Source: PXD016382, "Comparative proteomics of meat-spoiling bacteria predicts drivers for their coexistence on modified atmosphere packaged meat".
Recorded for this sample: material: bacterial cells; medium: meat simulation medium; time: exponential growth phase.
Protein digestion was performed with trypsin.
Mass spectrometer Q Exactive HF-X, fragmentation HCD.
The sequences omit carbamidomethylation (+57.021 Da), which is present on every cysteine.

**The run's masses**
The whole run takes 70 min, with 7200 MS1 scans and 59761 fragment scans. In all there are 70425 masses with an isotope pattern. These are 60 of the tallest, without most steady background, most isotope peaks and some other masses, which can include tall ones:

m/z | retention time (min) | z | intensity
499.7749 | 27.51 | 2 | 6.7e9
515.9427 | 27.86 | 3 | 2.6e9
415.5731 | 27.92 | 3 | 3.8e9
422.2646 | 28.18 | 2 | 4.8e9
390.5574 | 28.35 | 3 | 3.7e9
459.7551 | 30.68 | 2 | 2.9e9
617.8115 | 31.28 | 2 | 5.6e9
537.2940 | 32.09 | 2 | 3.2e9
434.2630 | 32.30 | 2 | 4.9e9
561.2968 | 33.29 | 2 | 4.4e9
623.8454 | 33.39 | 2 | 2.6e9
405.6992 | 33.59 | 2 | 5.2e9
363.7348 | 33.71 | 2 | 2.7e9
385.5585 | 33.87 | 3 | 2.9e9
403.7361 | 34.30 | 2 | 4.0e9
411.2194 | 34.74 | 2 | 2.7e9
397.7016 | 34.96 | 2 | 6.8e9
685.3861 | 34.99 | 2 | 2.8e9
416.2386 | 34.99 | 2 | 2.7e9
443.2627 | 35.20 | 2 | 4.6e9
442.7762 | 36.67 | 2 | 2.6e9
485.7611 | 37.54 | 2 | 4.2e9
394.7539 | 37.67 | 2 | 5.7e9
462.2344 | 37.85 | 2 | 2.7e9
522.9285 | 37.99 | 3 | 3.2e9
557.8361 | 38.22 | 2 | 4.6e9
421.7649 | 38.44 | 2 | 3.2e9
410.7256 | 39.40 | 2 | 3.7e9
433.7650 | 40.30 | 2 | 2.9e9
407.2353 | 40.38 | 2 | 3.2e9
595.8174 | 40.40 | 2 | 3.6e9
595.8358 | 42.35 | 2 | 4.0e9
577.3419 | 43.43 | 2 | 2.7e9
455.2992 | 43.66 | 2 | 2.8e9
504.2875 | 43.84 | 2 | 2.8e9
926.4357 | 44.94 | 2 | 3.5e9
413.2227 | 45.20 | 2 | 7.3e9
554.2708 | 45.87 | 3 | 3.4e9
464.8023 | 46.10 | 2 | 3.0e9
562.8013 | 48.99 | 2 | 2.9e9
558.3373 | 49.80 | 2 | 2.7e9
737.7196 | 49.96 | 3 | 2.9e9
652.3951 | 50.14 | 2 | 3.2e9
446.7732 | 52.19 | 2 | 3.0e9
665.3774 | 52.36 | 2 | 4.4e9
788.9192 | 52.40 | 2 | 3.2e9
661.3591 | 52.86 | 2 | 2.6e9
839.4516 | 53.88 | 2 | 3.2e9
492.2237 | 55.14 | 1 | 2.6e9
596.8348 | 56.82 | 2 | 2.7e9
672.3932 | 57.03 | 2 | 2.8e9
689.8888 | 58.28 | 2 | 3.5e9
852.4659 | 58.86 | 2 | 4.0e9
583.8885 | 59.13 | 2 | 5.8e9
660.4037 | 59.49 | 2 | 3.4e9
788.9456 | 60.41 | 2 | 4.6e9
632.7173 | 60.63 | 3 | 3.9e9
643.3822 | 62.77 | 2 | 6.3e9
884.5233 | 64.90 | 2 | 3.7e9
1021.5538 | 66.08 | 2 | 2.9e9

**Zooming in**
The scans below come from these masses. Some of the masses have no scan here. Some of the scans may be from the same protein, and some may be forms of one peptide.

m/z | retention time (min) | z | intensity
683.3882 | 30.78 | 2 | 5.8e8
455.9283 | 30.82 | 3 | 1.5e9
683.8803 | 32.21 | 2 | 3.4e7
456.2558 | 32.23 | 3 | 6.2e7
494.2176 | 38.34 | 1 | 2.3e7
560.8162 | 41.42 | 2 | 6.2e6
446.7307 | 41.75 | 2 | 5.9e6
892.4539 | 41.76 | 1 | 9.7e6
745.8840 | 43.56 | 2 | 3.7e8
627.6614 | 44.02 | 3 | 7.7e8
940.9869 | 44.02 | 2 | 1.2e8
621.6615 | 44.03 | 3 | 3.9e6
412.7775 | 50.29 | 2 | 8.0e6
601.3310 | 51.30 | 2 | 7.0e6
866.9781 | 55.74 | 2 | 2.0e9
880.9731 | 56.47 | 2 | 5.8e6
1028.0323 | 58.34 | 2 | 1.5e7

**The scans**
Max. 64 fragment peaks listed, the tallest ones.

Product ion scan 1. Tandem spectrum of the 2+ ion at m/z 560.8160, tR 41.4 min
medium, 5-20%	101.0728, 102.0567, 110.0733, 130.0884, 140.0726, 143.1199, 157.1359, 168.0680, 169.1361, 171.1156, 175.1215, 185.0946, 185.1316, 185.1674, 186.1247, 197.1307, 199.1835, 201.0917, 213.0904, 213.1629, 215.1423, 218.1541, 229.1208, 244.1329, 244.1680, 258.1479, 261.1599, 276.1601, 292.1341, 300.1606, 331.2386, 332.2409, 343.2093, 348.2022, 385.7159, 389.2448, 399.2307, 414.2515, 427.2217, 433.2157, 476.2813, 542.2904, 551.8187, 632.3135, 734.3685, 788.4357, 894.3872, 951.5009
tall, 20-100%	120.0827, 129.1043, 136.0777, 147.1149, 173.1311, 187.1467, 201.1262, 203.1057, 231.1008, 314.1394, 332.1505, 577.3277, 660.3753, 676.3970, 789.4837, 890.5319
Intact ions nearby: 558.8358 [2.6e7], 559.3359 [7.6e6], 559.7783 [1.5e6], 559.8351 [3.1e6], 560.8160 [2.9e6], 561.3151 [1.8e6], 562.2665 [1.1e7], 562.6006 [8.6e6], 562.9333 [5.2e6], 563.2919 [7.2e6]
Marked peaks: 147.11 y1, 276.16 y2, 389.24 y3, 476.28 y4, 577.33 y5, 676.40 y6, 789.48 y7, 890.53 y8, 231.10 b2, 332.15 b3, 129.10 y1-H2O, 130.09 y1-NH3, 258.15 y2-H2O, 213.09 b2-H2O, 314.14 b3-H2O, 427.22 b4-H2O, 203.11 a2, 173.13 int VT-CO, 185.17 int LV-CO, 187.15 int TL-CO, 197.13 int TL-H2O, 201.13 int VT, 213.16 int LV, 215.14 int TL, 102.06 imm. E
Proposed peptides: {"TETLVTSIEK": 0.99}
Source protein: Alpha-ketoacid dehydrogenase subunit beta (pdhB, A0A1D2LSI4)

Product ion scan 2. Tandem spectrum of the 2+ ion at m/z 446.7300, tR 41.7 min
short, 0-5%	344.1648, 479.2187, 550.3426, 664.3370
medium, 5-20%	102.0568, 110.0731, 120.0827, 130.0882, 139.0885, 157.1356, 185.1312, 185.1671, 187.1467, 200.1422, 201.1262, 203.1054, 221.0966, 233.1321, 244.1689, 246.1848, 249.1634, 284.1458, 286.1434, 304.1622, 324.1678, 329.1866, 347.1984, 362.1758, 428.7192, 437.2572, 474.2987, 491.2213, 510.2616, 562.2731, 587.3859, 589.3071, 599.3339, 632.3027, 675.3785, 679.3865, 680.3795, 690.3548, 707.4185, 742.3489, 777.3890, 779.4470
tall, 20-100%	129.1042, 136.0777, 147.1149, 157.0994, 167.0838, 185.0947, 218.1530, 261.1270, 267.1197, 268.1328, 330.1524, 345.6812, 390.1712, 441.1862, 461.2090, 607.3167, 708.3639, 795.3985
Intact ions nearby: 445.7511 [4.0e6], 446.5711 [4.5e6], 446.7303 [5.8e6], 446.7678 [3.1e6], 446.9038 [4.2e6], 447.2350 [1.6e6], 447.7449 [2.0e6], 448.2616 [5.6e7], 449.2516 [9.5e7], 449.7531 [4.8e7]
Marked peaks: 147.11 y1, 218.15 y2, 347.20 y3, 510.26 y4, 607.32 y5, 304.16 y5++, 708.36 y6, 795.40 y7, 185.09 b2, 286.14 b3, 129.10 y1-H2O, 130.09 y1-NH3, 200.14 y2-H2O, 201.13 y2-NH3, 329.19 y3-H2O, 589.31 y5-H2O, 690.35 y6-H2O, 345.68 y6-H2O++, 777.39 y7-H2O, 167.08 b2-H2O, 268.13 b3-H2O, 157.10 a2, 233.13 int PY-CO, 261.13 int PY, 344.16 int TPY-H2O, 362.18 int TPY, 390.17 int PYE, 461.21 int PYEA, 491.22 int TPYE, 102.06 imm. E, 136.08 imm. Y
Proposed peptides: {"PSTPYEAK": 0.99}
Source protein: Alpha-ketoacid dehydrogenase subunit beta (pdhB, A0A1D2LSI4)

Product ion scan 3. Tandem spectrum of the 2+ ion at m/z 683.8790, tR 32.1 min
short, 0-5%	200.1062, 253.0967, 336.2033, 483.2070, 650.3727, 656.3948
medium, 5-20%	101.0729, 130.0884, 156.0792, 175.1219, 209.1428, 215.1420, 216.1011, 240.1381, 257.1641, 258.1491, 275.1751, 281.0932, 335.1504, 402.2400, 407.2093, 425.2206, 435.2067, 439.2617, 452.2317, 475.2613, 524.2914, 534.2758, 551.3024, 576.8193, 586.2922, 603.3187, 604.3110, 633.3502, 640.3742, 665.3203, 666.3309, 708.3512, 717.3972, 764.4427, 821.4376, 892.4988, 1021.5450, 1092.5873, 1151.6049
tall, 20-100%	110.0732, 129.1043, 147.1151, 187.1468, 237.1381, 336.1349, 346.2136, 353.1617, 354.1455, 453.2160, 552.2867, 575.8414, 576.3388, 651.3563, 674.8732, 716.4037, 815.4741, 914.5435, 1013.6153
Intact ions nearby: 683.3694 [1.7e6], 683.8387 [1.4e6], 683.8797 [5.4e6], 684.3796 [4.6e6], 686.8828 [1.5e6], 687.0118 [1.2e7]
Marked peaks: 147.12 y1, 275.18 y2, 346.21 y3, 475.26 y4, 603.32 y5, 716.40 y6, 815.47 y7, 914.54 y8, 1013.62 y9, 575.84 y10++, 633.35 y11++, 354.15 b3, 453.22 b4, 552.29 b5, 651.36 b6, 764.44 b7, 892.50 b8, 1021.55 b9, 1092.59 b10, 129.10 y1-H2O, 130.09 y1-NH3, 257.16 y2-H2O, 258.15 y2-NH3, 586.29 y5-NH3, 336.13 b3-H2O, 435.21 b4-H2O, 534.28 b5-H2O, 425.22 a4, 524.29 a5, 674.87 precursor-H2O++, 200.11 int AQ, 209.14 int HV-CO, 237.14 int HV, 253.10 int N[Deamidated]H, 101.07 imm. Q, 110.07 imm. H, 576.34 y10++ isotope
Proposed peptides: {"TN[Deamidated]HVVVIQEAQK": 0.95}
Source protein: Alpha-ketoacid dehydrogenase subunit beta (pdhB, A0A1D2LSI4)

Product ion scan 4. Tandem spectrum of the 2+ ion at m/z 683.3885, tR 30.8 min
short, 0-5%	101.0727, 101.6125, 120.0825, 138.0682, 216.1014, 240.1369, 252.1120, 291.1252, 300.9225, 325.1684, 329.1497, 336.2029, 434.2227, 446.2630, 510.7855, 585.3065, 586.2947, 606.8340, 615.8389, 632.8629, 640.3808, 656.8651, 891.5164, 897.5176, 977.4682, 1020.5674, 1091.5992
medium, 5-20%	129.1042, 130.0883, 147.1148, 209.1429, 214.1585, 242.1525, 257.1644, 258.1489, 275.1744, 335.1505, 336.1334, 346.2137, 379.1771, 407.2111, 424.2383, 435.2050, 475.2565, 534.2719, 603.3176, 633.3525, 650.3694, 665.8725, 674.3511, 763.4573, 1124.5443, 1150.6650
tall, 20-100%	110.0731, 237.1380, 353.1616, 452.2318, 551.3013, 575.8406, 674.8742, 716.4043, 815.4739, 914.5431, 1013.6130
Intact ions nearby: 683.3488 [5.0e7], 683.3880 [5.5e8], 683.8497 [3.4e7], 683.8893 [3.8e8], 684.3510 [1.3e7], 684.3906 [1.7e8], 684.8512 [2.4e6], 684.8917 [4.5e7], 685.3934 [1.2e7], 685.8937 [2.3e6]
Against scan 3, this peptide measures about 0.98 Da lighter. Shared peaks include scan 3's y3, y4, y5, y6, y7, y8, y9 and y10++. Shifted by that mass: that scan's b3 to 353.16, b4 to 452.23, b5 to 551.30, b6 to 650.37, b7 to 763.46.
Marked peaks: 147.11 y1, 275.17 y2, 346.21 y3, 475.26 y4, 603.32 y5, 716.40 y6, 815.47 y7, 914.54 y8, 1013.61 y9, 1150.67 y10, 575.84 y10++, 632.86 y11++, 216.10 b2, 353.16 b3, 452.23 b4, 551.30 b5, 650.37 b6, 763.46 b7, 891.52 b8, 446.26 b8++, 1020.57 b9, 510.79 b9++, 1091.60 b10, 129.10 y1-H2O, 130.09 y1-NH3, 257.16 y2-H2O, 258.15 y2-NH3, 585.31 y5-H2O, 586.29 y5-NH3, 897.52 y8-NH3, 335.15 b3-H2O, 336.13 b3-NH3, 434.22 b4-H2O, 435.21 b4-NH3, 534.27 b5-NH3, 325.17 a3, 424.24 a4, 674.87 precursor-NH3++, 209.14 int HV-CO, 214.16 int IQ-CO, 237.14 int HV, 242.15 int IQ, 252.11 int NH, 329.15 int QEA, 101.07 imm. Q, 110.07 imm. H
Proposed peptides: {"TNHVVVIQEAQK": 0.99}
Source protein: Alpha-ketoacid dehydrogenase subunit beta (pdhB, A0A1D2LSI4)

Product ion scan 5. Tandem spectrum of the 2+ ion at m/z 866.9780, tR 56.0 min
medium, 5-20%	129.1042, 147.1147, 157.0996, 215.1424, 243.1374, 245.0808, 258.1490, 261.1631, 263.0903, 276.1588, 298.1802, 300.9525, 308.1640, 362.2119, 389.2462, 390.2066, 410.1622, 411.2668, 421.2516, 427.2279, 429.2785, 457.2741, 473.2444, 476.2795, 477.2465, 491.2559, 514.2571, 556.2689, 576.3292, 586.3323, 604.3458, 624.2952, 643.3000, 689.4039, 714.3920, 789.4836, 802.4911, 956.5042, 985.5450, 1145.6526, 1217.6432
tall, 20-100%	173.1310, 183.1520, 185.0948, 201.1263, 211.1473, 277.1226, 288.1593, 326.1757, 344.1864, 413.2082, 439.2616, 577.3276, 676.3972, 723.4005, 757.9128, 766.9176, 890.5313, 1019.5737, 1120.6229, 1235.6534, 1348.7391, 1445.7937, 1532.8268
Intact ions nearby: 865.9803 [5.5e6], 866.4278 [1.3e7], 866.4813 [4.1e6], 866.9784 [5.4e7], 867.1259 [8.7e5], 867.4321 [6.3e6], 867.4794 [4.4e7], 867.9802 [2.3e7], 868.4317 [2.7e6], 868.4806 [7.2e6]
Relative to scan 1, the neutral mass is about 612.32 Da heavier. Recurring here: scan 1's y1, y2, y3, y4, y5, y6, y7 and y8.
Marked peaks: 147.11 y1, 276.16 y2, 389.25 y3, 476.28 y4, 577.33 y5, 676.40 y6, 789.48 y7, 890.53 y8, 1019.57 y9, 1120.62 y10, 1235.65 y11, 1348.74 y12, 1445.79 y13, 723.40 y13++, 1532.83 y14, 766.92 y14++, 201.13 b2, 288.16 b3, 129.10 y1-H2O, 258.15 y2-H2O, 1217.64 y11-H2O, 714.39 y13-H2O++, 757.91 y14-H2O++, 173.13 a2, 157.10 int SP-CO, 183.15 int PI-CO, 185.09 int SP, 211.15 int PI, 215.14 int TL, 243.14 int IE, 298.18 int SPI, 326.18 int PID, 344.19 int ETL, 413.21 int SPID, 427.23 int PIDT, 556.27 int PIDTE
Proposed peptides: {"TVSPIDTETLVTSIEK": 0.99}
Source protein: Alpha-ketoacid dehydrogenase subunit beta (pdhB, A0A1D2LSI4)

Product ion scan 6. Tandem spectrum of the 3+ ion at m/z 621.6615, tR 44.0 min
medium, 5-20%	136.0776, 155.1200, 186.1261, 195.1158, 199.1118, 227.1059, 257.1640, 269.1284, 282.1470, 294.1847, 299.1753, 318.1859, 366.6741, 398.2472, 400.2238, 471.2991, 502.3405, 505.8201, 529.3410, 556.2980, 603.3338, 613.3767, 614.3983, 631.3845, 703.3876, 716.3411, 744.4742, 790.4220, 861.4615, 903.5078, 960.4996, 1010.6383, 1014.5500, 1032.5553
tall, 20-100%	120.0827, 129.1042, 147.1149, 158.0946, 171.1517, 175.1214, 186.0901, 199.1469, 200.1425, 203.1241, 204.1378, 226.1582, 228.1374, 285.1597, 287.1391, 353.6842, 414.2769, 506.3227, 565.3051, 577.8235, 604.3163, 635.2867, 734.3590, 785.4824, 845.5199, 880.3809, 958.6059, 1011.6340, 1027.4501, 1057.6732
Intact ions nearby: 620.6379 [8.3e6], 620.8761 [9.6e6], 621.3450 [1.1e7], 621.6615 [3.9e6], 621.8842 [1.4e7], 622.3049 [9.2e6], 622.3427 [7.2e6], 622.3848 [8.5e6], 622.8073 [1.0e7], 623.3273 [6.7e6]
Marked peaks: 147.11 y1, 204.14 y2, 414.28 y4, 614.40 y6, 903.51 y9, 1032.56 y10, 565.31 y11++, 635.29 b5, 734.36 b6, 129.10 y1-H2O, 186.13 y2-H2O, 1014.55 y10-H2O, 556.30 y11-H2O++, 716.34 b6-H2O, 120.08 imm. F, 136.08 imm. Y
Proposed peptides: {"SFREDVPEGS[Dehydrated]YTVPLGK": 0.65, "SFREDVPEGSYT[Dehydrated]VPLGK": 0.10, "SFREDVPE[Dehydrated]GSYTVPLGK": 0.10}
Positional isomers that this scan does not fully resolve.
Source protein: Alpha-ketoacid dehydrogenase subunit beta (pdhB, A0A1D2LSI4)

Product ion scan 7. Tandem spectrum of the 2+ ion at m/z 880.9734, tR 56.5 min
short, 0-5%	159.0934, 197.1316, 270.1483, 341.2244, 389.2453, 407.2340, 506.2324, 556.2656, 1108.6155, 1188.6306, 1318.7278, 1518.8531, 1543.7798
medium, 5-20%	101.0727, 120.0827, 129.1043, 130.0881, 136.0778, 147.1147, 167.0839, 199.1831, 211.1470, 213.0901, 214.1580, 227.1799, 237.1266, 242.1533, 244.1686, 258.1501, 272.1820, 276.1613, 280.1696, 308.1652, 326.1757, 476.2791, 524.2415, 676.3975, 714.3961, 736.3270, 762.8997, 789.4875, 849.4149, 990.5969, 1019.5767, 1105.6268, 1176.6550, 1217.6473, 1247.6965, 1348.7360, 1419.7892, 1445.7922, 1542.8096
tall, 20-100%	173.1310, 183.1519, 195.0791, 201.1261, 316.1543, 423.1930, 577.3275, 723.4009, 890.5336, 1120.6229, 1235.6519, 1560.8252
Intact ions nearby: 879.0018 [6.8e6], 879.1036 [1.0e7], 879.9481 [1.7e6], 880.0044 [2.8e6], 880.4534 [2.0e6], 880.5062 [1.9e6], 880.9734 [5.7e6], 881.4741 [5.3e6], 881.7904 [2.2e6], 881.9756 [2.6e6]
Against scan 5, the neutral mass is about 27.99 Da heavier. Shared peaks include scan 5's y7, y8, y9, y10, y11, y12, y13 and y13++. Moved by the same mass: scan 5's b3 to 316.15, y14 to 1560.83.
Marked peaks: 147.11 y1, 276.16 y2, 389.25 y3, 476.28 y4, 577.33 y5, 676.40 y6, 789.49 y7, 890.53 y8, 1019.58 y9, 1120.62 y10, 1235.65 y11, 1348.74 y12, 1445.79 y13, 723.40 y13++, 1560.83 y14, 201.13 b2, 316.15 b3, 129.10 y1-H2O, 130.09 y1-NH3, 258.15 y2-H2O, 1217.65 y11-H2O, 714.40 y13-H2O++, 1542.81 y14-H2O, 173.13 a2, 183.15 int PI-CO, 195.08 int S[Formyl]P-H2O, 211.15 int PI, 213.09 int S[Formyl]P, 308.17 int S[Formyl]PI-H2O, 326.18 int S[Formyl]PI, 556.27 int PIDTE
Proposed peptides: {"TVS[Formyl]PIDTETLVTSIEK": 0.90}
Source protein: Alpha-ketoacid dehydrogenase subunit beta (pdhB, A0A1D2LSI4)

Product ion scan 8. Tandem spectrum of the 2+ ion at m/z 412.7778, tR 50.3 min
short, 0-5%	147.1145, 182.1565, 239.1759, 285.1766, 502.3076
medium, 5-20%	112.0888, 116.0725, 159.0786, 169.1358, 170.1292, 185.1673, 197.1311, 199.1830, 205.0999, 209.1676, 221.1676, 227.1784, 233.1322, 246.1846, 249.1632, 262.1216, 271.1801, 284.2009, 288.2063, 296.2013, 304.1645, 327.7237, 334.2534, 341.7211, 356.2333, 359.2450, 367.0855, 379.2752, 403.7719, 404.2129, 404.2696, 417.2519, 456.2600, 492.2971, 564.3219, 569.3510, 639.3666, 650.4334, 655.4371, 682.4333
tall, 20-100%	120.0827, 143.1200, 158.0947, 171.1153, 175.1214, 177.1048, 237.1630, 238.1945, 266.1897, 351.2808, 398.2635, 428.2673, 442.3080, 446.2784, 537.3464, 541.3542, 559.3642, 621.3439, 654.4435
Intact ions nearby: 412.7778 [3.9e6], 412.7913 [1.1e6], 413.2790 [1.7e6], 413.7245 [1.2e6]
Marked peaks: 175.12 y1, 288.21 y2, 359.25 y3, 428.27 y4, 541.35 y5, 271.18 y5++, 654.44 y6, 327.72 y6++, 171.12 b2, 284.20 b3, 537.35 b6, 650.43 b7, 158.09 y1-NH3, 266.19 b3-H2O, 379.28 b4-H2O, 143.12 a2, 403.77 precursor-H2O++, 296.20 int LIS[Dehydrated], 112.09 imm. R-NH3
Proposed peptides: {"GLLIS[Dehydrated]AIR": 0.35}
Source protein: Alpha-ketoacid dehydrogenase subunit beta (pdhB, A0A1D2LSI4), if the peptide is right

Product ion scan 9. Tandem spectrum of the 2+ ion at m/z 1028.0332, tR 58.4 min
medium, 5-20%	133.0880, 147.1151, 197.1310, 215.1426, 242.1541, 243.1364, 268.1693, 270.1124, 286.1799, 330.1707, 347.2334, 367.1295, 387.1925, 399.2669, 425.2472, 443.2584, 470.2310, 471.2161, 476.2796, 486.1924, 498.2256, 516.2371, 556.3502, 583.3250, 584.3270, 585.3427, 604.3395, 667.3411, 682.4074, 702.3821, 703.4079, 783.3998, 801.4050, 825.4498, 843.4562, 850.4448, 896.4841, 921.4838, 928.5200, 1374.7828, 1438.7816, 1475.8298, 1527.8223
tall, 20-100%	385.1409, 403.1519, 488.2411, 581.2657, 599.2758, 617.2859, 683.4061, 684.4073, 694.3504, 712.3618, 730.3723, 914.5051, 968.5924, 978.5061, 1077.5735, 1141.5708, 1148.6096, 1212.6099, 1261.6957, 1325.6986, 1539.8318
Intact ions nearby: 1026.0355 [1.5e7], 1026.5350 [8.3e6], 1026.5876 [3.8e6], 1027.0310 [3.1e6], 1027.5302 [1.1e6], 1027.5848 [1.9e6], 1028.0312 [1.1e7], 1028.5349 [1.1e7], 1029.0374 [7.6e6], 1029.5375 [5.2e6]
Marked peaks: 147.12 y1, 347.23 y3, 476.28 y4, 604.34 y5, 703.41 y6, 850.44 y7, 921.48 y8, 978.51 y9, 1141.57 y10, 1212.61 y11, 1325.70 y12, 1438.78 y13, 1539.83 y14, 403.15 b4, 516.24 b5, 617.29 b6, 730.37 b7, 843.46 b8, 914.51 y9-CH4SO, 1077.57 y10-CH4SO, 1148.61 y11-CH4SO, 1261.70 y12-CH4SO, 1374.78 y13-CH4SO, 1475.83 y14-CH4SO, 270.11 b3-H2O, 385.14 b4-H2O, 498.23 b5-H2O, 599.28 b6-H2O, 712.36 b7-H2O, 825.45 b8-H2O, 896.48 b9-H2O, 488.24 a5, 197.13 int IT-H2O, 215.14 int IT, 330.17 int TDI, 387.19 int GTDI, 399.27 int TLIA, 443.26 int DITL
Proposed peptides: {"EGTDITLIAYGAM[Oxidation]VQESLK": 0.99}
Source protein: Alpha-ketoacid dehydrogenase subunit beta (pdhB, A0A1D2LSI4)

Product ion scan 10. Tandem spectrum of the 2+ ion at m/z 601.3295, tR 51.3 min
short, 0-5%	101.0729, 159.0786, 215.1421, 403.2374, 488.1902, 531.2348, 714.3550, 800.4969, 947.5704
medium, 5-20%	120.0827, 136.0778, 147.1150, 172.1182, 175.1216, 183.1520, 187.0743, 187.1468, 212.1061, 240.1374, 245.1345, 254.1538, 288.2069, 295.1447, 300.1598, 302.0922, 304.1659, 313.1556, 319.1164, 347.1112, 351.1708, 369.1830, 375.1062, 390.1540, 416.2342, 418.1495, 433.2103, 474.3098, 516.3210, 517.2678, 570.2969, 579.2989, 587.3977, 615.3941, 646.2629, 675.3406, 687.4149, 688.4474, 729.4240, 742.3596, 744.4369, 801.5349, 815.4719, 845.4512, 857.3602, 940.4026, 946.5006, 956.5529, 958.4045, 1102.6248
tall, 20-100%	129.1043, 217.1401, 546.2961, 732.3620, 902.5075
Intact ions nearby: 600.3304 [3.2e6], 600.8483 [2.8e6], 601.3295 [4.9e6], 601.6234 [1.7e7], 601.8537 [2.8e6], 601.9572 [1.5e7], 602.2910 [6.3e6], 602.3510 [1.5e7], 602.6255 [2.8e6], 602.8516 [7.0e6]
Marked peaks: 175.12 y1, 288.21 y2, 403.24 y3, 516.32 y4, 615.39 y5, 744.44 y6, 815.47 y7, 902.51 y8, 187.07 b2, 300.16 b3, 369.18 b4-H2O, 159.08 a2
Proposed peptides: {"EGISAEVIDLR": 0.90}
Source protein: Alpha-ketoacid dehydrogenase subunit beta (pdhB, A0A1D2LSI4)
Probable second peptide in the scan: VGDELTLVVTR, charge 2, m/z 601.35; its peaks: 474.31 y4, 587.40 y5, 688.45 y6, 801.53 y7, 1102.62 y10

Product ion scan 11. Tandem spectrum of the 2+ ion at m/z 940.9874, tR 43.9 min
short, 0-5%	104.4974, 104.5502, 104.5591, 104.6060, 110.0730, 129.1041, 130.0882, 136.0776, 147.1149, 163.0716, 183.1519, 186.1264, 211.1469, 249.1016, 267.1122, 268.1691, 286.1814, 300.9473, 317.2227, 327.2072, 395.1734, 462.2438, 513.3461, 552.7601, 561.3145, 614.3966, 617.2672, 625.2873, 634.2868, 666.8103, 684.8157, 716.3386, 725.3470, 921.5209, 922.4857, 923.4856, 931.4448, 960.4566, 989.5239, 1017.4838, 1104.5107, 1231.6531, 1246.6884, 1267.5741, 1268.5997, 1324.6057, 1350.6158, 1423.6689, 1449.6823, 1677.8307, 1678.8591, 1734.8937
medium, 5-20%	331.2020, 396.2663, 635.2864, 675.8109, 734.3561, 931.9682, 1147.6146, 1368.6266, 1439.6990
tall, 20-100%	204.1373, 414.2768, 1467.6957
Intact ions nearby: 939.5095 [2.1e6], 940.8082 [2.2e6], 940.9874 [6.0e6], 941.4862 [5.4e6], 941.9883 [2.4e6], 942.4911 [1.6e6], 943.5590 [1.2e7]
Marked peaks: 147.11 y1, 204.14 y2, 317.22 y3, 414.28 y4, 513.35 y5, 614.40 y6, 921.52 y9, 1147.61 y11, 1246.69 y12, 635.29 b5, 734.36 b6, 960.46 b8, 1017.48 b9, 1104.51 b10, 552.76 b10++, 1267.57 b11, 634.29 b11++, 1368.63 b12, 684.82 b12++, 1467.70 b13, 1677.83 b15, 129.10 y1-H2O, 130.09 y1-NH3, 186.13 y2-H2O, 396.27 y4-H2O, 625.29 b11-H2O++, 1350.62 b12-H2O, 675.81 b12-H2O++, 1449.68 b13-H2O, 725.35 b13-H2O++, 1439.70 a13, 183.15 int PL-CO, 211.15 int PL, 268.17 int PLG, 136.08 imm. Y
Proposed peptides: {"SFREDVPEGSYTVPLGK": 0.99}
Source protein: Alpha-ketoacid dehydrogenase subunit beta (pdhB, A0A1D2LSI4)

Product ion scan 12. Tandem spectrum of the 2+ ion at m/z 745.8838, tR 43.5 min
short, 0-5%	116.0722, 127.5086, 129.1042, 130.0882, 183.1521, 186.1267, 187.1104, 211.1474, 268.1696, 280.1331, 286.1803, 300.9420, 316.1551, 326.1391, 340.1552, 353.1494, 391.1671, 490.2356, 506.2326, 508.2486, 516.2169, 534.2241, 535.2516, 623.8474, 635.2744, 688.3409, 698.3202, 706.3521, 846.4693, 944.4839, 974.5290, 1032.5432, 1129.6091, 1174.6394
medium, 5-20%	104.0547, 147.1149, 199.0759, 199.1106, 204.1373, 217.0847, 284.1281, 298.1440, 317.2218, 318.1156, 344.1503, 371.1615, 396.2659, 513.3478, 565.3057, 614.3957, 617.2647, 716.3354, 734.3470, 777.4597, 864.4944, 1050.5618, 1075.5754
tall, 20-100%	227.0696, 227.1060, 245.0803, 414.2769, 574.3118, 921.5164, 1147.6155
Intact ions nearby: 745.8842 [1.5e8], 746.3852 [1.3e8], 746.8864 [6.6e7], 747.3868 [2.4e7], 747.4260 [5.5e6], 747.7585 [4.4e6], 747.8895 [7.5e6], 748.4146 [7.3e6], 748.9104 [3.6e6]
Relative to scan 11, this peptide measures about 390.21 Da lighter. Shared peaks include scan 11's y1, y2, y3, y4, y5, y6, y9 and y11. Shifted by that mass: that scan's b5 to 245.08 (b2 here), b6 to 344.15 (b3 here).
Marked peaks: 147.11 y1, 204.14 y2, 317.22 y3, 414.28 y4, 513.35 y5, 614.40 y6, 777.46 y7, 864.49 y8, 921.52 y9, 1050.56 y10, 1147.62 y11, 574.31 y11++, 623.85 y12++, 245.08 b2, 344.15 b3, 129.10 y1-H2O, 130.09 y1-NH3, 186.13 y2-H2O, 187.11 y2-NH3, 396.27 y4-H2O, 1032.54 y10-H2O, 1129.61 y11-H2O, 565.31 y11-H2O++, 227.07 b2-H2O, 326.14 b3-H2O, 217.08 a2, 316.16 a3, 183.15 int PL-CO, 199.11 int PE-CO, 211.15 int PL, 227.11 int PE, 268.17 int PLG, 284.13 int PEG, 371.16 int PEGS, 534.22 int PEGSY, 635.27 int PEGSYT
Proposed peptides: {"EDVPEGSYTVPLGK": 0.99}
Source protein: Alpha-ketoacid dehydrogenase subunit beta (pdhB, A0A1D2LSI4)

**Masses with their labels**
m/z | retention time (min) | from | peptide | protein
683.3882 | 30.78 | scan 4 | TNHVVVIQEAQK | pdhB
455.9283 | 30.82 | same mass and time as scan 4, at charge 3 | TNHVVVIQEAQK | pdhB
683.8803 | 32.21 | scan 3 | TN[Deamidated]HVVVIQEAQK | pdhB
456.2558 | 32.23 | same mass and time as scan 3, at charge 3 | TN[Deamidated]HVVVIQEAQK | pdhB
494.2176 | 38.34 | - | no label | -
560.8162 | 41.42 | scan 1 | TETLVTSIEK | pdhB
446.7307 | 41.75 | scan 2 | PSTPYEAK | pdhB
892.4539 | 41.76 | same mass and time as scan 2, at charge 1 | PSTPYEAK | pdhB
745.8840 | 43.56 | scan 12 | EDVPEGSYTVPLGK | pdhB
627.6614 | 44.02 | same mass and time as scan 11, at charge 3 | SFREDVPEGSYTVPLGK | pdhB
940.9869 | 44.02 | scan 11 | SFREDVPEGSYTVPLGK | pdhB
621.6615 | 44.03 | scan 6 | SFREDVPEGS[Dehydrated]YTVPLGK (site uncertain) | pdhB
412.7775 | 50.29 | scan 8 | GLLIS[Dehydrated]AIR (only a guess) | pdhB, if the peptide is right
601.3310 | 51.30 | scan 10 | EGISAEVIDLR | pdhB
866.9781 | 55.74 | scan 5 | TVSPIDTETLVTSIEK | pdhB
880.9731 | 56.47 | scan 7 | TVS[Formyl]PIDTETLVTSIEK | pdhB
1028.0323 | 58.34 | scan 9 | EGTDITLIAYGAM[Oxidation]VQESLK | pdhB

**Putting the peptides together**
- Scans 1, 2, 3, 4, 5, 6, 7, 9, 10, 11 and 12: 8 peptides of Alpha-ketoacid dehydrogenase subunit beta (pdhB, A0A1D2LSI4). These scans cover residues 148-155, 179-195, 201-219 and 227-265 of its 325 residues. Scan 8 may belong here too.